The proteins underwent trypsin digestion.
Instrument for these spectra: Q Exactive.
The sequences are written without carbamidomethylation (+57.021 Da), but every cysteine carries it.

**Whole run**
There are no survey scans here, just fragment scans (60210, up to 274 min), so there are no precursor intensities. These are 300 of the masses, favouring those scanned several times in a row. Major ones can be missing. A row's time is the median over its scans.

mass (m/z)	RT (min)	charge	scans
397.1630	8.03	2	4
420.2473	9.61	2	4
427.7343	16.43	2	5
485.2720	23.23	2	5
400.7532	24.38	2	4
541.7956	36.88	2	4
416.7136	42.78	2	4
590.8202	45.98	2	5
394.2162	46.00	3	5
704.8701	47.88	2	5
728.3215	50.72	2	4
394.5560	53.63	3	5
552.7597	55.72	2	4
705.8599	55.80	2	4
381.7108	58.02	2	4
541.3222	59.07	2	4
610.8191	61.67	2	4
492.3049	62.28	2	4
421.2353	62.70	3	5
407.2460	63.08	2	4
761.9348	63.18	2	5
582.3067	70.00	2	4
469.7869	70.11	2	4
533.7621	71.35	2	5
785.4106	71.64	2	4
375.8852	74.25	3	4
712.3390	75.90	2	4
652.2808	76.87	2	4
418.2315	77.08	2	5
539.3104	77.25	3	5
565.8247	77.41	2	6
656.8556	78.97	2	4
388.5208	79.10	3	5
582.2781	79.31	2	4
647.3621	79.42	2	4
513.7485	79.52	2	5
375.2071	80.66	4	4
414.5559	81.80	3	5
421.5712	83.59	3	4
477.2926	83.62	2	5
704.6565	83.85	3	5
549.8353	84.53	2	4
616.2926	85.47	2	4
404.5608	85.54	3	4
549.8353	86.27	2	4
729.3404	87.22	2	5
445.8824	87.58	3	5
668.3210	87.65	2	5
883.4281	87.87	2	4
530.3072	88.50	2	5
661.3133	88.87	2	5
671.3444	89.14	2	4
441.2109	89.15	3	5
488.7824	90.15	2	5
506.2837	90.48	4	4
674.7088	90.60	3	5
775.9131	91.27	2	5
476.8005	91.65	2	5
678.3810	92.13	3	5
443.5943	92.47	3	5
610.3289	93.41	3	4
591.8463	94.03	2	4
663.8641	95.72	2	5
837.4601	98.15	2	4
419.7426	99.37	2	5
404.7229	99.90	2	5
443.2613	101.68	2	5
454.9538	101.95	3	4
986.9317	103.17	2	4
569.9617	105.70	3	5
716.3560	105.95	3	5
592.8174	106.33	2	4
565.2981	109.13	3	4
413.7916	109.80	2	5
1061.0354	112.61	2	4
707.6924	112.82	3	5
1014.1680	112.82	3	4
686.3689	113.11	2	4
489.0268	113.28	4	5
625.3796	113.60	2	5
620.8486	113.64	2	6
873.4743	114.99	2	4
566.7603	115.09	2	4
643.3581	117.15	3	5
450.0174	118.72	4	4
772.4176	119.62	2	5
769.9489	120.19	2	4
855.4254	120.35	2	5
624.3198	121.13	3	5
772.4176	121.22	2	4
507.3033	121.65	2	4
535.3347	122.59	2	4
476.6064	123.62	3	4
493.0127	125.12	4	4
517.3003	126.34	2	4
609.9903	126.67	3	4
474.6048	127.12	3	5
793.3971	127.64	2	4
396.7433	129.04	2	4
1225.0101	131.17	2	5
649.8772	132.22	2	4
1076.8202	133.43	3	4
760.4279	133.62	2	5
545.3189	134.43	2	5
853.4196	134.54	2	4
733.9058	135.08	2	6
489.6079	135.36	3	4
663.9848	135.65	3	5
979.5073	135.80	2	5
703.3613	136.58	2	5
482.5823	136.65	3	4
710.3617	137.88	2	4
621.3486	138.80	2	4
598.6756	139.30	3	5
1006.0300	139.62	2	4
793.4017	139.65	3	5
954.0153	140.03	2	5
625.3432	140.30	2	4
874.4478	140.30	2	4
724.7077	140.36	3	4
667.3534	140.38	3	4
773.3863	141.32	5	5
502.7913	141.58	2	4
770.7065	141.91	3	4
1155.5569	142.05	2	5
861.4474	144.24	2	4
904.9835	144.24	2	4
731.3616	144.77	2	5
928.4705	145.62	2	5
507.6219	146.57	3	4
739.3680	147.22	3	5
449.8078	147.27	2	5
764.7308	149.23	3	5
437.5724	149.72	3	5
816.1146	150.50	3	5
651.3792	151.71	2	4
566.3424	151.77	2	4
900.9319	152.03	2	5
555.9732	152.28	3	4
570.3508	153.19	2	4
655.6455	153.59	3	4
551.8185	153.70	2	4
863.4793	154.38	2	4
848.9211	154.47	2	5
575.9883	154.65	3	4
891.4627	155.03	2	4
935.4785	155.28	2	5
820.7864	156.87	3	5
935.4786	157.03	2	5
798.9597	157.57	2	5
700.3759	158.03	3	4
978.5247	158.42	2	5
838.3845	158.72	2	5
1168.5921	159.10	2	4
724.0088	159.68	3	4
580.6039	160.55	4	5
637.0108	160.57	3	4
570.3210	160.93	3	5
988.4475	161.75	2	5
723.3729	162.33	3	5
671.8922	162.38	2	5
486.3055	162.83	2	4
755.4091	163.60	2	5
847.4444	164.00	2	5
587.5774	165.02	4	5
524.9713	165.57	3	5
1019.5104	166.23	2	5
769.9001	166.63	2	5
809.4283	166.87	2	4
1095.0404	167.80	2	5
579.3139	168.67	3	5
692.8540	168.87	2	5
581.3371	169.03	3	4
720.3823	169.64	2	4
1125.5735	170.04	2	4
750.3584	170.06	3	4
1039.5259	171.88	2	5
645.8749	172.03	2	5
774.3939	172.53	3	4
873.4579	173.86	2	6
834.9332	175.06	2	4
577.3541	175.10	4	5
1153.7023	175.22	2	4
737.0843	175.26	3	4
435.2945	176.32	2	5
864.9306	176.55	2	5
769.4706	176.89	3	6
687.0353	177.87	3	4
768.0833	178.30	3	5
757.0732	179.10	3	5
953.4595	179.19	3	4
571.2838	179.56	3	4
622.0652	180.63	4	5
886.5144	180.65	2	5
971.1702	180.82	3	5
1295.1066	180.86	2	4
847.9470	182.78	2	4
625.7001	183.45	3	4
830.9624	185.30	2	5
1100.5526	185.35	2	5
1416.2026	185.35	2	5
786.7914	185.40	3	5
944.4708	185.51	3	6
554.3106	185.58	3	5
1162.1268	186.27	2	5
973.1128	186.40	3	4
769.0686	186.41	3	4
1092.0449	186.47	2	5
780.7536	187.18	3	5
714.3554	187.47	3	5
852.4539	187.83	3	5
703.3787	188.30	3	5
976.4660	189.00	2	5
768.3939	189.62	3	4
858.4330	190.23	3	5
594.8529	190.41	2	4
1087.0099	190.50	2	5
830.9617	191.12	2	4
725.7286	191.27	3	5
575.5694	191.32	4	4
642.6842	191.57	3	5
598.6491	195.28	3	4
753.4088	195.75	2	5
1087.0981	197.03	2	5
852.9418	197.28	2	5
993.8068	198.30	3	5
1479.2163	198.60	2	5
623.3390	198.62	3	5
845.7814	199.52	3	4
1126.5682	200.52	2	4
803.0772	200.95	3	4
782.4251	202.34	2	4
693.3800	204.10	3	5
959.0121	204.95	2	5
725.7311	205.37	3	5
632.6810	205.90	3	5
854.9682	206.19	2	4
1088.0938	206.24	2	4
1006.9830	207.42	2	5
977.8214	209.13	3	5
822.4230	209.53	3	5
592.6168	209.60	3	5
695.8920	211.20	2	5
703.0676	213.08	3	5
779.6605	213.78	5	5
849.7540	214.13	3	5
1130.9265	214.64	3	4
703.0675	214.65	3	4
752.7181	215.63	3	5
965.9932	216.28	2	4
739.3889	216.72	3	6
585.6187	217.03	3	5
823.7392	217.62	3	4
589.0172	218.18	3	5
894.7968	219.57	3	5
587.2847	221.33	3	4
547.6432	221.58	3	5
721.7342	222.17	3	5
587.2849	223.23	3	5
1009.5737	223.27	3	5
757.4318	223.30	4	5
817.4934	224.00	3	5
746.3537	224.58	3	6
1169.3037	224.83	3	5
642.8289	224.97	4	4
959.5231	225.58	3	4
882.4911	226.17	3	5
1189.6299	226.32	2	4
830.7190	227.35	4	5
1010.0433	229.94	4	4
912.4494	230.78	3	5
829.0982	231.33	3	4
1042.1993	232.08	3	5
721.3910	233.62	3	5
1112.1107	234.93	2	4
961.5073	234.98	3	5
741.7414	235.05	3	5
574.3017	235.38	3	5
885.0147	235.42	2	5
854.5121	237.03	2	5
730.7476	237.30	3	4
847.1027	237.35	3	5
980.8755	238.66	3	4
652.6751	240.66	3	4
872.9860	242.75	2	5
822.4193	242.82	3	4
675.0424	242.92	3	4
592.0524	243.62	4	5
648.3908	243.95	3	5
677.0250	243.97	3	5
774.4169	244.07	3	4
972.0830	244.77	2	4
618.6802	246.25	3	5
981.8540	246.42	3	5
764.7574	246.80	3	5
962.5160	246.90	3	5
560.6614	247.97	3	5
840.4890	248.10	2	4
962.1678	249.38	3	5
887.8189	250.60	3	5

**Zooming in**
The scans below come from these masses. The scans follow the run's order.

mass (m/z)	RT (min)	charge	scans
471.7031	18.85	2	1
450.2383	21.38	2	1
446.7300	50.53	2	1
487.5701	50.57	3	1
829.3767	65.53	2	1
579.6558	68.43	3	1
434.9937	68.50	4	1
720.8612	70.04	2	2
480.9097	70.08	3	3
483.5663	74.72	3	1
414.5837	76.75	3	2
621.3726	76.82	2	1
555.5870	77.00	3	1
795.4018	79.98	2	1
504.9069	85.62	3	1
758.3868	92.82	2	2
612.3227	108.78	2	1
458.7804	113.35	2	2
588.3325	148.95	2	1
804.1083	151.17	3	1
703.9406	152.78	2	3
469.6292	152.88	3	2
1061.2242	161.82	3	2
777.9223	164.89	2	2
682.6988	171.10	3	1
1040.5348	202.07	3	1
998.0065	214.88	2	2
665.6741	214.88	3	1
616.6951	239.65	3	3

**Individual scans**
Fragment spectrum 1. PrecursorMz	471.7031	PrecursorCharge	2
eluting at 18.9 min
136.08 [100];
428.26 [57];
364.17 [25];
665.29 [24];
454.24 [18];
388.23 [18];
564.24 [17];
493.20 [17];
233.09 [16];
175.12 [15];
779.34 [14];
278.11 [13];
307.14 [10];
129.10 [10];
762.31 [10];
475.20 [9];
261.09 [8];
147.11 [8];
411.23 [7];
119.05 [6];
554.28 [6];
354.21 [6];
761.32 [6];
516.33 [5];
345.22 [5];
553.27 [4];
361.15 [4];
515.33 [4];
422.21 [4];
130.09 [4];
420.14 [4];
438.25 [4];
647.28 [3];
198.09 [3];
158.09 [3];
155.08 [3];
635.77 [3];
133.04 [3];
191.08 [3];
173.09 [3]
ID: YNTAEGCK
Reliability: 99%
Other contenders: -
Labelled peaks: 147.11 y1+ +K; 307.14 y2+ +C; 364.17 y3+ +G; 493.20 y4+ +E; 564.24 y5+ +A; 665.29 y6+ +T; 779.34 y7+ +N; 278.11 b2+ +YN; 129.10 y1-H2O+; 130.09 y1-NH3+; 475.20 y4-H2O+; 647.28 y6-H2O+; 761.32 y7-H2O+; 762.31 y7-NH3+; 261.09 b2-NH3+; 361.15 b3-H2O+; 155.08 internal TA-H2O; 173.09 internal TA; 133.04 C(cam) immonium; 136.08 Y immonium

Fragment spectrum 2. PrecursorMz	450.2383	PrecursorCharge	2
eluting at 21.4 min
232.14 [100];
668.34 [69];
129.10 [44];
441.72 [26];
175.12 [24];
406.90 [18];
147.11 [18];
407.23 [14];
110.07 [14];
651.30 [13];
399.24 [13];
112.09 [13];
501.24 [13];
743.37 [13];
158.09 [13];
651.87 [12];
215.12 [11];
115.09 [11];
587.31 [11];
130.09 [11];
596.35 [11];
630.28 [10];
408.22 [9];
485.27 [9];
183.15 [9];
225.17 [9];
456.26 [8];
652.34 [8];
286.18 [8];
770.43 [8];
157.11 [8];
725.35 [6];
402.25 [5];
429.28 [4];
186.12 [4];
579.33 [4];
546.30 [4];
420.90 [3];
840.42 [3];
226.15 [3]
ID: RIEGPDGR
Reliability: 99%
Other contenders: -
Labelled peaks: 175.12 y1+ +R; 232.14 y2+ +G; 501.24 y5+ +GPD; 630.28 y6+ +E; 743.37 y7+ +I; 399.24 b3+ +RIE; 456.26 b4+ +G; 668.34 b6+ +PD; 725.35 b7+ +G; 157.11 y1-H2O+; 158.09 y1-NH3+; 215.12 y2-NH3+; 651.30 b6-NH3+; 441.72 parent-NH3++; 112.09 R-NH3 immonium

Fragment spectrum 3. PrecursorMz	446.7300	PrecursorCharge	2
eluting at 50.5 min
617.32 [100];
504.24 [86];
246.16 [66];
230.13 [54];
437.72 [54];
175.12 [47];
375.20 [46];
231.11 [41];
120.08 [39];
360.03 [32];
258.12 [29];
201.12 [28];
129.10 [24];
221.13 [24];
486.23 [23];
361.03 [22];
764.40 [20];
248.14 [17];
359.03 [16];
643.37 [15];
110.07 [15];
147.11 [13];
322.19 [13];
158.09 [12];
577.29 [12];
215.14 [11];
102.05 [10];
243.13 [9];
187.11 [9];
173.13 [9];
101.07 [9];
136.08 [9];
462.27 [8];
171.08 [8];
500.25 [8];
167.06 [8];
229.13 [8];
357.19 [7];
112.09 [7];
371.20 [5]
ID: QFLEEAR
Reliability: 99%
Other contenders: -
Labelled peaks: 175.12 y1+ +R; 246.16 y2+ +A; 375.20 y3+ +E; 504.24 y4+ +E; 617.32 y5+ +L; 764.40 y6+ +F; 158.09 y1-NH3+; 229.13 y2-NH3+; 357.19 y3-H2O+; 486.23 y4-H2O+; 258.12 b2-H2O+; 371.20 b3-H2O+; 500.25 b4-H2O+; 101.07 a1+; 248.14 a2+; 437.72 parent-H2O++; 215.14 internal LE-CO; 243.13 internal LE; 102.05 E immonium; 112.09 R-NH3 immonium; 120.08 F immonium

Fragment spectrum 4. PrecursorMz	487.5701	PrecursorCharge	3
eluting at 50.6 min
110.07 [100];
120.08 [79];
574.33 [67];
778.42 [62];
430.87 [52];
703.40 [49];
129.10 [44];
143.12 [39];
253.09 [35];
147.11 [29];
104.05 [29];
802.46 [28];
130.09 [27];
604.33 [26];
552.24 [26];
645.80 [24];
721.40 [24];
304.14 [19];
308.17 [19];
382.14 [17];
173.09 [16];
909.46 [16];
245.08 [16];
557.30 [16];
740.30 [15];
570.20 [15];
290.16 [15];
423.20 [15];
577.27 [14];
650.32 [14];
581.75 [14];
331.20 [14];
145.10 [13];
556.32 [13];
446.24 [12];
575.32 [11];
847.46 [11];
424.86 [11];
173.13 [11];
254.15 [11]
ID: GLHDEMGFSRPSK
Reliability: 99%
Other contenders: -
Labelled peaks: 147.11 y1+ +K; 331.20 y3+ +PS; 574.33 y5+ +SR; 721.40 y6+ +F; 778.42 y7+ +G; 909.46 y8+ +M; 577.27 y10++ +DE; 645.80 y11++ +H; 430.87 y11+++; 308.17 b3+ +GLH; 423.20 b4+ +D; 552.24 b5+ +E; 740.30 b7+ +MG; 129.10 y1-H2O+; 130.09 y1-NH3+; 556.32 y5-H2O+; 557.30 y5-NH3+; 290.16 b3-H2O+; 143.12 a2+; 245.08 internal DE; 253.09 internal HD; 382.14 internal HDE; 104.05 M immonium; 110.07 H immonium; 120.08 F immonium

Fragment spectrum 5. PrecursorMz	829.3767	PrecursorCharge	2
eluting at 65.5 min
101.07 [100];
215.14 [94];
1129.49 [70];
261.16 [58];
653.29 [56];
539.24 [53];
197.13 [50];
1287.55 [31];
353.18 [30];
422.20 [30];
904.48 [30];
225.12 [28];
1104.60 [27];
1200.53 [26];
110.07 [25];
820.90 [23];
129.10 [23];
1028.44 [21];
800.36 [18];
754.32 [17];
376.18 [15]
ID: ELQSATNNFNYDNK
Reliability: 99%
Other contenders: -
Labelled peaks: 261.16 y2+ +NK; 376.18 y3+ +D; 539.24 y4+ +Y; 653.29 y5+ +N; 800.36 y6+ +F; 1028.44 y8+ +NN; 1129.49 y9+ +T; 1200.53 y10+ +A; 1287.55 y11+ +S; 129.10 y1-H2O+; 225.12 b2-H2O+; 353.18 b3-H2O+; 215.14 a2+; 101.07 Q immonium

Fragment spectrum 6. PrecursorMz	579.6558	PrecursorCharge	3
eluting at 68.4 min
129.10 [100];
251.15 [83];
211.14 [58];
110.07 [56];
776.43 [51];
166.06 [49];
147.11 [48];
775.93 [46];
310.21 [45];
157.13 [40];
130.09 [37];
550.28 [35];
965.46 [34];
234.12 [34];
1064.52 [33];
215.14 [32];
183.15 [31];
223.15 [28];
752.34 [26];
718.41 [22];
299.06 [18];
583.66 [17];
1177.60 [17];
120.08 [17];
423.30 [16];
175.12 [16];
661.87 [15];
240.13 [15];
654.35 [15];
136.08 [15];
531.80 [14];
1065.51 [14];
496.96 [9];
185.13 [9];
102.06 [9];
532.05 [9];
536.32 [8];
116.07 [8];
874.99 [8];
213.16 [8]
ID: LHPLVIVNVSDHHTR
Reliability: 99%
Other contenders: -
Labelled peaks: 175.12 y1+ +R; 550.28 y4+ +HHT; 752.34 y6+ +SD; 965.46 y8+ +NV; 1064.52 y9+ +V; 1177.60 y10+ +I; 251.15 b2+ +LH; 654.35 b12-NH3++; 223.15 a2+; 310.21 internal PLV; 423.30 internal PLVI; 110.07 H immonium

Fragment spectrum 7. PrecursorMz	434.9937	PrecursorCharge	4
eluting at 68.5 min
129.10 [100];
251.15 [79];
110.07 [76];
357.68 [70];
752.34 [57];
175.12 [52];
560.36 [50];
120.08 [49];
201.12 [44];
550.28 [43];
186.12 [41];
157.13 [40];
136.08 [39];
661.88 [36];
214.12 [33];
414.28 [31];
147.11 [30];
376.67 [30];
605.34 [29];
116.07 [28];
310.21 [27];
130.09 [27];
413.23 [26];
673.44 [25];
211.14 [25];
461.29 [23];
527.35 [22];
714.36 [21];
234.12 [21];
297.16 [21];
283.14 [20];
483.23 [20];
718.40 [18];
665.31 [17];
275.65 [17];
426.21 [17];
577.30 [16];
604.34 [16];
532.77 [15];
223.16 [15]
The same neutral mass as scan 6, at another charge and at about the same time. Recurring here: that scan's b2+, y1+, y4+ and y6+.
ID: LHPLVIVNVSDHHTR
Reliability: 99%
Other contenders: -
Labelled peaks: 175.12 y1+ +R; 413.23 y3+ +HT; 550.28 y4+ +H; 275.65 y4++; 665.31 y5+ +D; 752.34 y6+ +S; 376.67 y6++; 426.21 y7++ +V; 483.23 y8++ +N; 532.77 y9++ +V; 251.15 b2+ +LH; 461.29 b4+ +PL; 560.36 b5+ +V; 673.44 b6+ +I; 223.16 a2+; 186.12 internal VN-CO; 211.14 internal PL; 214.12 internal VN; 310.21 internal PLV; 110.07 H immonium

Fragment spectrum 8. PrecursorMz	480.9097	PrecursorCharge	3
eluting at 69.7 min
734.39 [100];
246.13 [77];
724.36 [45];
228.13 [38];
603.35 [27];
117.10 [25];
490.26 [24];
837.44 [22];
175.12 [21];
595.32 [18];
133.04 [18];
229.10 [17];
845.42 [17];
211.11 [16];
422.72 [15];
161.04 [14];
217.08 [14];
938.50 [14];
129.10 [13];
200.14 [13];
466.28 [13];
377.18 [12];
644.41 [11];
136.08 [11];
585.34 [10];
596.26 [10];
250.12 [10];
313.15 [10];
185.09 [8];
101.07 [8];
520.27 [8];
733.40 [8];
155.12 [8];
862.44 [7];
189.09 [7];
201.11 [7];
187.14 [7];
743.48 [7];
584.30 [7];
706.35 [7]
ID: CIGATTLEEYRK
Reliability: 99%
Other contenders: -
Labelled peaks: 466.28 y3+ +YRK; 595.32 y4+ +E; 724.36 y5+ +E; 837.44 y6+ +L; 938.50 y7+ +T; 520.27 y8++ +T; 584.30 y10++ +GA; 129.10 y1-H2O+; 706.35 y5-H2O+; 133.04 a1+; 246.13 a2+; 136.08 Y immonium
Probably co-isolated: VQMLLSDR/2 at m/z 481.26, with 175.12 y1+; 228.13 b2+; 377.18 y3+; 490.26 y4+; 585.34 b5+; 603.35 y5+; 734.39 y6+; 862.44 y7+

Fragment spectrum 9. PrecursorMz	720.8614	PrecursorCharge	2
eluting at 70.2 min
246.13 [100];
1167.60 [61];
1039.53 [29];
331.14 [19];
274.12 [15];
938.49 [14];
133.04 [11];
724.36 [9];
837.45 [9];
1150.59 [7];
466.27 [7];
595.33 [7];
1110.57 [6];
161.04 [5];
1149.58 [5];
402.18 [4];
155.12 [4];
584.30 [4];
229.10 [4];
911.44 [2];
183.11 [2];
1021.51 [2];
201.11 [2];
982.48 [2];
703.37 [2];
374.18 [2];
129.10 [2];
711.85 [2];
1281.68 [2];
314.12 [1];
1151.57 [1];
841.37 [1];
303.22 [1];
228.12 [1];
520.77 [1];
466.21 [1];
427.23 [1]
Same neutral mass as scan 8, in a different charge state and at about the same time. Recurring here: scan 8's y3+, y4+, y5+, y6+, y7+ and y10++.
ID: CIGATTLEEYRK
Reliability: 99%
Other contenders: -
Labelled peaks: 303.22 y2+ +RK; 466.27 y3+ +Y; 595.33 y4+ +E; 724.36 y5+ +E; 837.45 y6+ +L; 938.49 y7+ +T; 1039.53 y8+ +T; 1110.57 y9+ +A; 1167.60 y10+ +G; 584.30 y10++; 274.12 b2+ +CI; 331.14 b3+ +G; 402.18 b4+ +A; 129.10 y1-H2O+; 1149.58 y10-H2O+; 133.04 a1+; 246.13 a2+; 374.18 a4+; 711.85 parent-H2O++

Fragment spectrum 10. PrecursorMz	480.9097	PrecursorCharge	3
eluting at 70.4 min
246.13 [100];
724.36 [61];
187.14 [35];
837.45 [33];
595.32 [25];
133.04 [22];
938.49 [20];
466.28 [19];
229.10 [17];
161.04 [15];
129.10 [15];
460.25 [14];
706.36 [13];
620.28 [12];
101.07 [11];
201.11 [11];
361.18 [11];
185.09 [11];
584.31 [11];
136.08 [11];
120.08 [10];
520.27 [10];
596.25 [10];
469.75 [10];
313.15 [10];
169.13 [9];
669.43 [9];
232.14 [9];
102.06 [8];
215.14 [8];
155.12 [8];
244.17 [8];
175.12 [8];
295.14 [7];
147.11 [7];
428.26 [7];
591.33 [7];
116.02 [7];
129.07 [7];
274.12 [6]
Same precursor as scan 8. Recurring here: scan 8's y3+, y4+, y5+, y6+, y7+, y8++ and y10++.
ID: CIGATTLEEYRK
Reliability: 99%
Other contenders: -
Labelled peaks: 147.11 y1+ +K; 466.28 y3+ +YR; 595.32 y4+ +E; 724.36 y5+ +E; 837.45 y6+ +L; 938.49 y7+ +T; 469.75 y7++; 520.27 y8++ +T; 584.31 y10++ +GA; 274.12 b2+ +CI; 129.10 y1-H2O+; 133.04 a1+; 246.13 a2+; 101.07 internal GA-CO; 129.07 internal GA; 187.14 internal TL-CO; 215.14 internal TL; 102.06 E immonium; 136.08 Y immonium

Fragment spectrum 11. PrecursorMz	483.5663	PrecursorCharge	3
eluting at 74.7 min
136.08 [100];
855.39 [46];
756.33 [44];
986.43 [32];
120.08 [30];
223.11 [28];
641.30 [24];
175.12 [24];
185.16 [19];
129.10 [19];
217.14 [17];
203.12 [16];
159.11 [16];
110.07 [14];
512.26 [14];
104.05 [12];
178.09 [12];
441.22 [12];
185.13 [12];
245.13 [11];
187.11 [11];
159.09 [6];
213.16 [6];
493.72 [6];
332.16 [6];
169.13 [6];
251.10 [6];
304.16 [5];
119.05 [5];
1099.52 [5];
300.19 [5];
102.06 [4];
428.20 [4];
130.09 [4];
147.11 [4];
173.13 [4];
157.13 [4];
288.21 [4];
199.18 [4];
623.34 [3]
ID: YSVIMVDEAHER
Reliability: 99%
Other contenders: -
Labelled peaks: 175.12 y1+ +R; 304.16 y2+ +E; 441.22 y3+ +H; 512.26 y4+ +A; 641.30 y5+ +E; 756.33 y6+ +D; 855.39 y7+ +V; 428.20 y7++; 986.43 y8+ +M; 493.72 y8++; 1099.52 y9+ +I; 251.10 b2+ +YS; 332.16 b3-H2O+; 223.11 a2+; 159.11 internal SV-CO; 185.16 internal VI-CO; 187.11 internal SV; 213.16 internal VI; 217.14 internal IM-CO; 245.13 internal IM; 300.19 internal SVI; 102.06 E immonium; 104.05 M immonium; 110.07 H immonium; 136.08 Y immonium

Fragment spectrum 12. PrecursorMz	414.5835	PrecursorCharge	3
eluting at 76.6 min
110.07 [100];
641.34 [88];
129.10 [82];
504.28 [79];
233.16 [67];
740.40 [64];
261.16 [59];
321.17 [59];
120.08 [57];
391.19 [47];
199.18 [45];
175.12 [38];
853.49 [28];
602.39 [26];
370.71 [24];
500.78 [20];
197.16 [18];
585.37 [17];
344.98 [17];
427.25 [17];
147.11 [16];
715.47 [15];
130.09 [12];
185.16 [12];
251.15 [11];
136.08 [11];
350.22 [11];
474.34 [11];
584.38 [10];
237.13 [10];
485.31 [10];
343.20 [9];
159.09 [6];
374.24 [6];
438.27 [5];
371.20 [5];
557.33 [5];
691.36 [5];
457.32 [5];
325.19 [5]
ID: KLFIVHLSER
Reliability: 99%
Other contenders: -
Labelled peaks: 175.12 y1+ +R; 391.19 y3+ +SE; 504.28 y4+ +L; 641.34 y5+ +H; 321.17 y5++; 740.40 y6+ +V; 370.71 y6++; 853.49 y7+ +I; 427.25 y7++; 500.78 y8++ +F; 557.33 y9++ +L; 485.31 b4-NH3+; 584.38 b5-NH3+; 233.16 internal LF-CO; 237.13 internal VH; 251.15 internal HL; 261.16 internal LF; 350.22 internal IVH; 374.24 internal LFI; 110.07 H immonium; 120.08 F immonium

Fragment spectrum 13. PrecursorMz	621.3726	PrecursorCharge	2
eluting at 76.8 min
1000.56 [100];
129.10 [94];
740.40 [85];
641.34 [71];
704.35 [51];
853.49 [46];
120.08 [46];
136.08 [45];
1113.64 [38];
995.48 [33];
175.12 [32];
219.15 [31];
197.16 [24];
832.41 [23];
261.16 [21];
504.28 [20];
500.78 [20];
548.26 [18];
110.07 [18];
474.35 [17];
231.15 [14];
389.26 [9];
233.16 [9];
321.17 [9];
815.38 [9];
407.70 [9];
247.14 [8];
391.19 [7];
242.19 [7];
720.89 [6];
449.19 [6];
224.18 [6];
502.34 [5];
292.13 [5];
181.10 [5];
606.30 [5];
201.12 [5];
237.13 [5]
Same neutral mass as scan 12, at another charge and at about the same time. Recurring here: scan 12's y1+, y3+, y4+, y5+, y5++, y6+, y7+ and y8++.
ID: KLFIVHLSER
Reliability: 99%
Other contenders: -
Labelled peaks: 175.12 y1+ +R; 391.19 y3+ +SE; 504.28 y4+ +L; 641.34 y5+ +H; 321.17 y5++; 740.40 y6+ +V; 853.49 y7+ +I; 1000.56 y8+ +F; 500.78 y8++; 1113.64 y9+ +L; 242.19 b2+ +KL; 389.26 b3+ +F; 502.34 b4+ +I; 224.18 b2-H2O+; 474.35 a4+; 201.12 internal LS; 233.16 internal LF-CO; 237.13 internal VH; 261.16 internal LF; 110.07 H immonium; 120.08 F immonium

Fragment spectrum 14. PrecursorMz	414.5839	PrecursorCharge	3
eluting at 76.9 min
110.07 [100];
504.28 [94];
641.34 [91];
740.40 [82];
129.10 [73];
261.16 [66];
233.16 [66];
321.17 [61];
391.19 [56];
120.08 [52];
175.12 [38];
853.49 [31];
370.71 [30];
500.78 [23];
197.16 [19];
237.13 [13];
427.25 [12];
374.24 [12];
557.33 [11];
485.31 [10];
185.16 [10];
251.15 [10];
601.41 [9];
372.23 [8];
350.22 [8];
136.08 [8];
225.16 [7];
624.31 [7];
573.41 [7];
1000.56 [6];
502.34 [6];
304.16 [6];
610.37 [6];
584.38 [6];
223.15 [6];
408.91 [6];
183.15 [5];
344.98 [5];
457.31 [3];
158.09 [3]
Same neutral mass as scan 13, at another charge and at about the same time. Shared peaks include that scan's y3+, y4+, y5+, y5++, y6+, y7+, y8+ and y8++.
ID: KLFIVHLSER
Reliability: 99%
Other contenders: -
Labelled peaks: 175.12 y1+ +R; 304.16 y2+ +E; 391.19 y3+ +S; 504.28 y4+ +L; 641.34 y5+ +H; 321.17 y5++; 740.40 y6+ +V; 370.71 y6++; 853.49 y7+ +I; 427.25 y7++; 1000.56 y8+ +F; 500.78 y8++; 557.33 y9++ +L; 502.34 b4+; 601.41 b5+ +V; 158.09 y1-NH3+; 624.31 y5-NH3+; 225.16 b2-NH3+; 372.23 b3-NH3+; 485.31 b4-NH3+; 584.38 b5-NH3+; 573.41 a5+; 408.91 parent-NH3+++; 223.15 internal HL-CO; 233.16 internal LF-CO; 237.13 internal VH; 251.15 internal HL; 261.16 internal LF; 350.22 internal IVH; 374.24 internal LFI; 110.07 H immonium; 120.08 F immonium

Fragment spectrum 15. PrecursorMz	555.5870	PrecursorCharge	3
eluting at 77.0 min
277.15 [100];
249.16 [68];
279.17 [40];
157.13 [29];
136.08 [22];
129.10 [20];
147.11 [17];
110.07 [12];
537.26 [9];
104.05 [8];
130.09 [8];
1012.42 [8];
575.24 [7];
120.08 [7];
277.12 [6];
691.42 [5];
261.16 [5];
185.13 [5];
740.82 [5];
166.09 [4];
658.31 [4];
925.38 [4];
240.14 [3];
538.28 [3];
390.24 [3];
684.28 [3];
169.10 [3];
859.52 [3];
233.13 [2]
ID: ALISMHSSCGDVMEK
Reliability: 90%
Other contenders: -
Labelled peaks: 147.11 y1+ +K; 925.38 y8+; 1012.42 y9+ +S; 575.24 y10++ +H; 684.28 y12++ +SM; 740.82 y13++ +I; 185.13 b2+ +AL; 129.10 y1-H2O+; 130.09 y1-NH3+; 157.13 a2+; 104.05 M immonium; 110.07 H immonium

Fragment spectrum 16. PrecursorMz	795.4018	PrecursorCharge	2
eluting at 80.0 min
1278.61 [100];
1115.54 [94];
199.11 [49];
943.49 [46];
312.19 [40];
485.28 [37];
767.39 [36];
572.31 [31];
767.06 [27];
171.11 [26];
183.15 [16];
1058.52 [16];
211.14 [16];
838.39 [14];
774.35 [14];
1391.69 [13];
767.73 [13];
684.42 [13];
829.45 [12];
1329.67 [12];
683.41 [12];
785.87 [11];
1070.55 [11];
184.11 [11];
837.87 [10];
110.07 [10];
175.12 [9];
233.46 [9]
ID: TPIYGDNGSISPGGVR
Reliability: 99%
Other contenders: -
Labelled peaks: 175.12 y1+ +R; 485.28 y5+; 572.31 y6+ +S; 829.45 y9+ +GSI; 943.49 y10+ +N; 1058.52 y11+ +D; 1115.54 y12+ +G; 1278.61 y13+ +Y; 1391.69 y14+ +I; 199.11 b2+ +TP; 312.19 b3+ +I; 171.11 a2+; 183.15 internal PI-CO; 211.14 internal PI

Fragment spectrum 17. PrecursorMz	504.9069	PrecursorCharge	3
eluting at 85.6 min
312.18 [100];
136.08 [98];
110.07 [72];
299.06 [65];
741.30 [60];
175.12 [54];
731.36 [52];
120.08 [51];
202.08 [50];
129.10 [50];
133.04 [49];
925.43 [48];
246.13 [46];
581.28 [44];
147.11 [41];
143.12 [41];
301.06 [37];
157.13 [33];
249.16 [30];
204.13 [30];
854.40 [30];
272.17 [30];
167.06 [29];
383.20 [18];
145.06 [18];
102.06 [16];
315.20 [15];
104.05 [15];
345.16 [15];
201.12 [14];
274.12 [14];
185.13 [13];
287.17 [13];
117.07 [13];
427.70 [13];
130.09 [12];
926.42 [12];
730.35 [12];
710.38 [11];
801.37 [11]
ID: SGGLCIALCGPDHR
Reliability: 99%
Other contenders: -
Labelled peaks: 175.12 y1+ +R; 312.18 y2+ +H; 581.28 y5+ +GPD; 741.30 y6+ +C; 854.40 y7+ +L; 427.70 y7++; 925.43 y8+ +A; 145.06 b2+ +SG; 202.08 b3+ +G; 117.07 a2+; 345.16 internal CIA; 110.07 H immonium; 133.04 C(cam) immonium

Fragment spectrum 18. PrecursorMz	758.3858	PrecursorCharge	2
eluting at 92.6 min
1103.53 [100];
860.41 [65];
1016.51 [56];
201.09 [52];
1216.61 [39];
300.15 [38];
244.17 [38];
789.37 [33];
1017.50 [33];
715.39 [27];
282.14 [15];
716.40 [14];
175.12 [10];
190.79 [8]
ID: EAVLSGVALEDEQR
Reliability: 99%
Other contenders: -
Labelled peaks: 175.12 y1+ +R; 789.37 y6+; 860.41 y7+ +A; 1103.53 y10+ +SGV; 1216.61 y11+ +L; 201.09 b2+ +EA; 300.15 b3+ +V; 282.14 b3-H2O+

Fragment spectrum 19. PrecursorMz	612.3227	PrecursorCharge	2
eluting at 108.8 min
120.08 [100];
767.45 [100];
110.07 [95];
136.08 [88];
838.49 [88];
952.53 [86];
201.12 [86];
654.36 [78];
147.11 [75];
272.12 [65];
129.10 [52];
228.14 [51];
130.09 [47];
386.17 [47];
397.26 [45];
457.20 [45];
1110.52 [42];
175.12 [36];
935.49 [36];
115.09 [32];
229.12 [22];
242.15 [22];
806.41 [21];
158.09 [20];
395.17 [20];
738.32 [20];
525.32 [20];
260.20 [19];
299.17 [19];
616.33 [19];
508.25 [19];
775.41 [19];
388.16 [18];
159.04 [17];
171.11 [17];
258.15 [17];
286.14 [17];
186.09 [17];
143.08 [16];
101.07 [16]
ID: [Carbamyl]-DINALEQHIK
Reliability: 90%
Other contenders: -
Labelled peaks: 147.11 y1+ +K; 260.20 y2+ +I; 397.26 y3+ +H; 525.32 y4+ +Q; 654.36 y5+ +E; 767.45 y6+ +L; 838.49 y7+ +A; 952.53 y8+ +N; 159.04 b1+ +[Carbamyl]-D; 272.12 b2+ +I; 386.17 b3+ +N; 457.20 b4+ +A; 129.10 y1-H2O+; 130.09 y1-NH3+; 935.49 y8-NH3+; 158.09 internal NA-CO; 186.09 internal NA; 228.14 internal IN; 299.17 internal INA; 395.17 internal EQH; 508.25 internal LEQH; 101.07 Q immonium; 110.07 H immonium

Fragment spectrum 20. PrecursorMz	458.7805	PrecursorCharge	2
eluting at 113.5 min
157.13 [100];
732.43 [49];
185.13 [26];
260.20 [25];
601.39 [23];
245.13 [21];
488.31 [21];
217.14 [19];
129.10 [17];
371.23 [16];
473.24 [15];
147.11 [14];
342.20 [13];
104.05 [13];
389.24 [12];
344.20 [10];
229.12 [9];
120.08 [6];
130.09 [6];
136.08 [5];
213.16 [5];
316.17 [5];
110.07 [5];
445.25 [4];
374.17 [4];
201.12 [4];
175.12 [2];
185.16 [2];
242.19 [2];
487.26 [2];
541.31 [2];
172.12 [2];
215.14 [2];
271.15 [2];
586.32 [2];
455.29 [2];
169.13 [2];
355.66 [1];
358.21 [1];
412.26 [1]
ID: AIMLVELK
Reliability: 99%
Other contenders: -
Labelled peaks: 147.11 y1+ +K; 260.20 y2+ +L; 389.24 y3+ +E; 488.31 y4+ +V; 601.39 y5+ +L; 732.43 y6+ +M; 185.13 b2+ +AI; 316.17 b3+ +M; 129.10 y1-H2O+; 130.09 y1-NH3+; 242.19 y2-H2O+; 371.23 y3-H2O+; 358.21 y6-NH3++; 157.13 a2+; 185.16 internal LV-CO; 201.12 internal VE-CO; 213.16 internal LV; 217.14 internal IM-CO; 229.12 internal VE; 245.13 internal IM; 342.20 internal LVE; 344.20 internal MLV; 455.29 internal LVEL; 473.24 internal MLVE; 104.05 M immonium

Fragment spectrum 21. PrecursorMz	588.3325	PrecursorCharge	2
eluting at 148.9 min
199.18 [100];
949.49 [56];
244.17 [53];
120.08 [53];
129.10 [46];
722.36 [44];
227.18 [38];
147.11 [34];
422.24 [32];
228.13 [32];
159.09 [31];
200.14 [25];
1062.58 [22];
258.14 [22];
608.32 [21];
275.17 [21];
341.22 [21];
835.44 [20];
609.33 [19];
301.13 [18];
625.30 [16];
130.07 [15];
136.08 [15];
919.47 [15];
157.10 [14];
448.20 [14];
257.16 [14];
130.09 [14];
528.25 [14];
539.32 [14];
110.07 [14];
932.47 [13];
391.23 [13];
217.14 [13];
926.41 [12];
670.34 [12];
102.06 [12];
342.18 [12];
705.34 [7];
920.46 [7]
ID: ILNINWFQK
Reliability: 99%
Other contenders: -
Labelled peaks: 147.11 y1+ +K; 275.17 y2+ +Q; 422.24 y3+ +F; 608.32 y4+ +W; 722.36 y5+ +N; 835.44 y6+ +I; 949.49 y7+ +N; 1062.58 y8+ +L; 227.18 b2+ +IL; 341.22 b3+ +N; 129.10 y1-H2O+; 130.09 y1-NH3+; 257.16 y2-H2O+; 258.14 y2-NH3+; 705.34 y5-NH3+; 199.18 a2+; 200.14 internal LN-CO; 228.13 internal LN; 301.13 internal NW; 342.18 internal NIN; 448.20 internal NWF; 528.25 internal NINW; 120.08 F immonium; 159.09 W immonium

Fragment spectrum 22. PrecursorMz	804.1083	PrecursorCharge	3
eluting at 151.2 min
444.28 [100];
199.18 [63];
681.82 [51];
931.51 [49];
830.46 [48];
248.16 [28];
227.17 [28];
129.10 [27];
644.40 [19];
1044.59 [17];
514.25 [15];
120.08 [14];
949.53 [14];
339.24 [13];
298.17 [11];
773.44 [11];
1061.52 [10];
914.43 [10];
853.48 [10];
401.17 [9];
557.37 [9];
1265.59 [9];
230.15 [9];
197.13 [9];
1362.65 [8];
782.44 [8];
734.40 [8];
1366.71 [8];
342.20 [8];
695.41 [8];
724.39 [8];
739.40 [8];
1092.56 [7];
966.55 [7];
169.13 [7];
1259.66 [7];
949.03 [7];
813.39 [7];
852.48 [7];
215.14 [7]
ID: LLDGDPLKIDQSALTGESLPVTK
Reliability: 99%
Other contenders: -
Labelled peaks: 248.16 y2+ +TK; 444.28 y4+ +PV; 557.37 y5+ +L; 644.40 y6+ +S; 773.44 y7+ +E; 830.46 y8+ +G; 931.51 y9+ +T; 1044.59 y10+ +L; 949.03 y18++; 1092.56 y21++ +DGD; 227.17 b2+ +LL; 342.20 b3+ +D; 514.25 b5+ +GD; 724.39 b7+ +PL; 852.48 b8+ +K; 1366.71 b13+; 129.10 y1-H2O+; 230.15 y2-H2O+; 199.18 a2+; 169.13 internal PV-CO; 197.13 internal PV; 215.14 internal LT; 298.17 internal SLP; 339.24 internal PLK; 401.17 internal LDGD; 695.41 internal PLKIDQ; 949.53 y18++ isotope

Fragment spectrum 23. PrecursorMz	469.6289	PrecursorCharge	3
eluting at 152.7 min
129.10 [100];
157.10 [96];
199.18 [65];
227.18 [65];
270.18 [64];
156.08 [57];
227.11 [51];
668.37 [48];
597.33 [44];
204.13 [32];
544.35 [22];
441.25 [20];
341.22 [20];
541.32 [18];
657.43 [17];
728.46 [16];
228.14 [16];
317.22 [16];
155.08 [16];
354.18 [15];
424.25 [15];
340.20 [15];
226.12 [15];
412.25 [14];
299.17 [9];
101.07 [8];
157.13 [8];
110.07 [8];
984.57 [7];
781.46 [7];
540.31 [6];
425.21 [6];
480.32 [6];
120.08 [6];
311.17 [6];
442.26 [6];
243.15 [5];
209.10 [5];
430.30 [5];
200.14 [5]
ID: LLVPGAQAINLIGK
Reliability: 99%
Other contenders: -
Labelled peaks: 204.13 y2+ +GK; 317.22 y3+ +I; 430.30 y4+ +L; 544.35 y5+ +N; 657.43 y6+ +I; 728.46 y7+ +A; 984.57 y10+ +GAQ; 541.32 y11++ +P; 227.18 b2+ +LL; 480.32 b5+ +VPG; 129.10 y1-H2O+; 199.18 a2+; 226.12 internal PGA; 299.17 internal AIN; 341.22 internal INL; 354.18 internal PGAQ; 412.25 internal AINL; 425.21 internal PGAQA; 101.07 Q immonium

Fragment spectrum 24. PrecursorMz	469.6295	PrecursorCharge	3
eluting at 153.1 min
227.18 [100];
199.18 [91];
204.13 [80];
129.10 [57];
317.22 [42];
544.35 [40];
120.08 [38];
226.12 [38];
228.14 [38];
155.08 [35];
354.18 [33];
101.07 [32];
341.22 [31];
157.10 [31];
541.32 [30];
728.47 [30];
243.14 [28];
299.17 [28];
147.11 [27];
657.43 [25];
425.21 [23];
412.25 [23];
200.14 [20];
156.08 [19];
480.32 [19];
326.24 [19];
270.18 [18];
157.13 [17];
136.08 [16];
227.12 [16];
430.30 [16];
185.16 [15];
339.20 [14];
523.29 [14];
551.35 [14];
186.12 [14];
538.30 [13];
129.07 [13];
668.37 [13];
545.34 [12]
The same precursor as scan 23 and at about the same time. Recurring here: that scan's b5+, y2+, y3+, y4+, y5+, y6+, y7+ and y11++.
ID: LLVPGAQAINLIGK
Reliability: 99%
Other contenders: -
Labelled peaks: 147.11 y1+ +K; 204.13 y2+ +G; 317.22 y3+ +I; 430.30 y4+ +L; 544.35 y5+ +N; 657.43 y6+ +I; 728.47 y7+ +A; 541.32 y11++; 227.18 b2+ +LL; 326.24 b3+ +V; 480.32 b5+ +PG; 551.35 b6+ +A; 129.10 y1-H2O+; 186.12 y2-H2O+; 199.18 a2+; 129.07 internal GA; 155.08 internal PG; 200.14 internal IN-CO; 226.12 internal PGA; 228.14 internal IN; 299.17 internal AIN; 341.22 internal INL; 354.18 internal PGAQ; 412.25 internal AINL; 425.21 internal PGAQA; 538.30 internal PGAQAI; 101.07 Q immonium

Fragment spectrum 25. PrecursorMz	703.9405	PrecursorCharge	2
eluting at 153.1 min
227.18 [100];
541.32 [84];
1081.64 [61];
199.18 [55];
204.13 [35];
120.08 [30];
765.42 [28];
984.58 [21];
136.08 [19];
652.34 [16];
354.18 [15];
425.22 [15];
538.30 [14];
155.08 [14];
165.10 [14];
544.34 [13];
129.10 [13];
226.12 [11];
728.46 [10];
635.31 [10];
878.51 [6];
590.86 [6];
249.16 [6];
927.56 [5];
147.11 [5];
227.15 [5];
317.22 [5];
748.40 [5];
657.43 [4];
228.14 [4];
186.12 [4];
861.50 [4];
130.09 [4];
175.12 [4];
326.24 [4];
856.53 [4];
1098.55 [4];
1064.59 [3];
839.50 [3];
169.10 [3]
The same neutral mass as scan 24, at another charge and at about the same time. Recurring here: scan 24's b3+, y1+, y2+, y3+, y5+, y6+, y7+ and y11++.
ID: LLVPGAQAINLIGK
Reliability: 99%
Other contenders: -
Labelled peaks: 147.11 y1+ +K; 204.13 y2+ +G; 317.22 y3+ +I; 544.34 y5+ +NL; 657.43 y6+ +I; 728.46 y7+ +A; 856.53 y8+ +Q; 927.56 y9+ +A; 984.58 y10+ +G; 1081.64 y11+ +P; 541.32 y11++; 590.86 y12++ +V; 227.18 b2+ +LL; 326.24 b3+ +V; 129.10 y1-H2O+; 130.09 y1-NH3+; 186.12 y2-H2O+; 839.50 y8-NH3+; 199.18 a2+; 155.08 internal PG; 226.12 internal PGA; 228.14 internal IN; 354.18 internal PGAQ; 425.22 internal PGAQA; 538.30 internal PGAQAI

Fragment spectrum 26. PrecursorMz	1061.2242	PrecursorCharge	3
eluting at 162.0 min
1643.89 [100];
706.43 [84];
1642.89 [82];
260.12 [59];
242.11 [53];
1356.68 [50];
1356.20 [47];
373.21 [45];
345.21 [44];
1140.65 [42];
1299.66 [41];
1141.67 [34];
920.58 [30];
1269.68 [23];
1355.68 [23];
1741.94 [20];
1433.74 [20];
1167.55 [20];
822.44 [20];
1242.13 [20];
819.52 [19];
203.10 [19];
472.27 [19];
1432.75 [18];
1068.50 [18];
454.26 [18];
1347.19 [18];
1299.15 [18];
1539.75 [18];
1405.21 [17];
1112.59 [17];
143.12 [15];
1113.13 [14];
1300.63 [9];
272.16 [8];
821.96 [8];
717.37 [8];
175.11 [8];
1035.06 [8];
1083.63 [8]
ID: TTGIVLDSGDGVSHTVPIYEGYTLPHAILR
Reliability: 99%
Other contenders: -
Labelled peaks: 706.43 y6+; 819.52 y7+ +L; 920.58 y8+ +T; 1083.63 y9+ +Y; 1140.65 y10+ +G; 1269.68 y11+ +E; 1432.75 y12+ +Y; 1642.89 y14+ +PI; 821.96 y14++; 1741.94 y15+ +V; 1299.15 y24++; 1405.21 y26++ +VL; 203.10 b2+ +TT; 260.12 b3+ +G; 373.21 b4+ +I; 472.27 b5+ +V; 1539.75 b16+; 1355.68 b26++; 345.21 y6-NH3++; 1347.19 y25-NH3++; 242.11 b3-H2O+; 454.26 b5-H2O+; 175.11 a2+; 272.16 internal TGI; 1299.66 y24++ isotope; 1433.74 y12+ isotope; 1643.89 y14+ isotope

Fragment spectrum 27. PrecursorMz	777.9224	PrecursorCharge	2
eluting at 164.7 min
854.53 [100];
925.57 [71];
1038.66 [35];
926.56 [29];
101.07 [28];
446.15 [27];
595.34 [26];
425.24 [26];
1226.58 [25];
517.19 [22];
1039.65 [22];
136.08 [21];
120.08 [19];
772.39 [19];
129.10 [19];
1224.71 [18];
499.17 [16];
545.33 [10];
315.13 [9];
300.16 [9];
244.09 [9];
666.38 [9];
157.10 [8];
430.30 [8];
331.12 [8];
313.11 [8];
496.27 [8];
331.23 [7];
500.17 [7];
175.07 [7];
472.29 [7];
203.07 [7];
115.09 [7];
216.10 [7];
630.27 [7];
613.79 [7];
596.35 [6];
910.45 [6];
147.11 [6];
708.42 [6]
ID: DSQDALAPLVDVALK
Reliability: 99%
Other contenders: -
Labelled peaks: 147.11 y1+ +K; 331.23 y3+ +AL; 430.30 y4+ +V; 545.33 y5+ +D; 854.53 y8+ +PLV; 925.57 y9+ +A; 1038.66 y10+ +L; 1224.71 y12+ +DA; 203.07 b2+ +DS; 331.12 b3+ +Q; 446.15 b4+ +D; 517.19 b5+ +A; 630.27 b6+ +L; 129.10 y1-H2O+; 313.11 b3-H2O+; 499.17 b5-H2O+; 500.17 b5-NH3+; 175.07 a2+; 216.10 internal SQ; 244.09 internal QD; 300.16 internal DAL; 315.13 internal QDA; 425.24 internal PLVD; 595.34 internal PLVDVA; 101.07 Q immonium

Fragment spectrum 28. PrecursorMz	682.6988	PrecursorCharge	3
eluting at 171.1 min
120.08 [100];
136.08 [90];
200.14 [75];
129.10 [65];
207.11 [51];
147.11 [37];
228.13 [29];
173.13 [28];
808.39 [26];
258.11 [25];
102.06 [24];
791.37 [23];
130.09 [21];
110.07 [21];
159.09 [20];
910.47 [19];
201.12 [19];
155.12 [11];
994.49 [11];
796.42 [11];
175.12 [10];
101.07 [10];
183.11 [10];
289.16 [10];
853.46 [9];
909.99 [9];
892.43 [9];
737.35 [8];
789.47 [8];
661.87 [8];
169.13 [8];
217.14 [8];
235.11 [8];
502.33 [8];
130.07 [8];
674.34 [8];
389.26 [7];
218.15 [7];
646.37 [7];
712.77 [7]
ID: NLNLMEWDKLWTINKK
Reliability: 85%
Other contenders: none of these, probability 15%
Labelled peaks: 147.11 y1+ +K; 389.26 y3+ +NK; 502.33 y4+ +I; 789.47 y6+ +WT; 796.42 y12++; 909.99 y14++ +NL; 228.13 b2+ +NL; 129.10 y1-H2O+; 130.09 y1-NH3+; 200.14 a2+; 102.06 E immonium; 159.09 W immonium

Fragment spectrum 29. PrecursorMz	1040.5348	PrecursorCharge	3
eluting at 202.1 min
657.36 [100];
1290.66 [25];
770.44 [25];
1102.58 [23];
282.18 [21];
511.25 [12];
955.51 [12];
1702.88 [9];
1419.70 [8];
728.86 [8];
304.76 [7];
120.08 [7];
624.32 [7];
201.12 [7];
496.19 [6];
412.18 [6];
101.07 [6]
ID: VTVFQQPHYLQNFVQSTFNALPADQVK
Reliability: 60%
Other contenders: none of these, probability 40%
Labelled peaks: 657.36 y6+; 770.44 y7+ +L; 955.51 y9+ +NA; 1102.58 y10+ +F; 1290.66 y12+ +ST; 201.12 b2+ +VT; 282.18 b3-H2O+; 412.18 internal PADQ; 511.25 internal PADQV; 101.07 Q immonium; 120.08 F immonium

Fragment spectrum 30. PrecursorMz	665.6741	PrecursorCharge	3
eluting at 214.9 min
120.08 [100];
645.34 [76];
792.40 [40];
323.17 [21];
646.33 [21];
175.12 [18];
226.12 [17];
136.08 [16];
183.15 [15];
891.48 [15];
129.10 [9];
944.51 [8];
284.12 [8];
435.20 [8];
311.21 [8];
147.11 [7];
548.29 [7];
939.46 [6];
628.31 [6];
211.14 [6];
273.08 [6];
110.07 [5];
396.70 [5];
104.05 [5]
ID: AGPLPADSFTFVFPIMER
Reliability: 90%
Other contenders: -
Labelled peaks: 175.12 y1+ +R; 435.20 y3+ +ME; 548.29 y4+ +I; 645.34 y5+ +P; 323.17 y5++; 792.40 y6+ +F; 396.70 y6++; 891.48 y7+ +V; 226.12 b3+ +AGP; 628.31 y5-NH3+; 939.46 b10-H2O+; 183.15 internal PL-CO; 211.14 internal PL; 284.12 internal PAD; 104.05 M immonium; 120.08 F immonium

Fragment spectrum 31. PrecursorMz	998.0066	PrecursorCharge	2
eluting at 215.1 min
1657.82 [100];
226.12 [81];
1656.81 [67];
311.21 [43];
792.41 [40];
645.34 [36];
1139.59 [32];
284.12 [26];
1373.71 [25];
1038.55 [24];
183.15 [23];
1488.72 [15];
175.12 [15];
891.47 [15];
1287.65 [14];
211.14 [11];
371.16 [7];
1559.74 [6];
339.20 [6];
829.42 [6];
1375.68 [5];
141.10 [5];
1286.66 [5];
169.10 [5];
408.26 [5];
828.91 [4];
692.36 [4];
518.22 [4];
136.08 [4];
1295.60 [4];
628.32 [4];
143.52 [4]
Same neutral mass as scan 30, in a different charge state and at about the same time. Recurring here: scan 30's b3+, y1+, y5+, y6+ and y7+.
ID: AGPLPADSFTFVFPIMER
Reliability: 99%
Other contenders: -
Labelled peaks: 175.12 y1+ +R; 645.34 y5+; 792.41 y6+ +F; 891.47 y7+ +V; 1038.55 y8+ +F; 1139.59 y9+ +T; 1286.66 y10+ +F; 1488.72 y12+ +DS; 1656.81 y14+ +PA; 828.91 y14++; 226.12 b3+ +AGP; 339.20 b4+ +L; 628.32 y5-NH3+; 311.21 a4+; 141.10 internal PA-CO; 169.10 internal PA; 183.15 internal PL-CO; 211.14 internal PL; 284.12 internal PAD; 371.16 internal PADS; 518.22 internal PADSF; 829.42 y14++ isotope; 1657.82 y14+ isotope

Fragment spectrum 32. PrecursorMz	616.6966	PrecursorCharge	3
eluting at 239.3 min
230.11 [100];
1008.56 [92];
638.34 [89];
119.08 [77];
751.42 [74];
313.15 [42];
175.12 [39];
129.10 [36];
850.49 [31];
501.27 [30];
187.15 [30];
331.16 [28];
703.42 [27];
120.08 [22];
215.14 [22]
ID: TQTILGLLSAVLHSAPAR
Reliability: 90%
Other contenders: -
Labelled peaks: 175.12 y1+ +R; 501.27 y5+; 638.34 y6+ +H; 751.42 y7+ +L; 850.49 y8+ +V; 1008.56 y10+ +SA; 230.11 b2+ +TQ; 331.16 b3+ +T; 313.15 b3-H2O+; 187.15 internal TI-CO; 215.14 internal TI

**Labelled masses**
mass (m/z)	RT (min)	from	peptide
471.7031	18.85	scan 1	YNTAEGCK
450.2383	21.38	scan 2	RIEGPDGR
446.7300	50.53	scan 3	QFLEEAR
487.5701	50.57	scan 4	GLHDEMGFSRPSK
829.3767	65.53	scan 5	ELQSATNNFNYDNK
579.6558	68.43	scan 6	LHPLVIVNVSDHHTR
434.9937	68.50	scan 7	LHPLVIVNVSDHHTR
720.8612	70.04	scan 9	CIGATTLEEYRK
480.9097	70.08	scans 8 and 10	CIGATTLEEYRK
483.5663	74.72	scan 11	YSVIMVDEAHER
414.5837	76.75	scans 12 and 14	KLFIVHLSER
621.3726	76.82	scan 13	KLFIVHLSER
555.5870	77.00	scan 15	ALISMHSSCGDVMEK
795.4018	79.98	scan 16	TPIYGDNGSISPGGVR
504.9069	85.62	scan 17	SGGLCIALCGPDHR
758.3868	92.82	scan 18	EAVLSGVALEDEQR
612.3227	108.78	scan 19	[Carbamyl]-DINALEQHIK
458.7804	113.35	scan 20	AIMLVELK
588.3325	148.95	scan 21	ILNINWFQK
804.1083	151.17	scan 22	LLDGDPLKIDQSALTGESLPVTK
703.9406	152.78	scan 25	LLVPGAQAINLIGK
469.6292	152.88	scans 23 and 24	LLVPGAQAINLIGK
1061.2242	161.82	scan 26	TTGIVLDSGDGVSHTVPIYEGYTLPHAILR
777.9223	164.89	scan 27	DSQDALAPLVDVALK
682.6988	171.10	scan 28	NLNLMEWDKLWTINKK
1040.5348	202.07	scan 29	VTVFQQPHYLQNFVQSTFNALPADQVK (uncertain)
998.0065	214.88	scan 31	AGPLPADSFTFVFPIMER
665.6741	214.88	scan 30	AGPLPADSFTFVFPIMER
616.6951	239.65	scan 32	TQTILGLLSAVLHSAPAR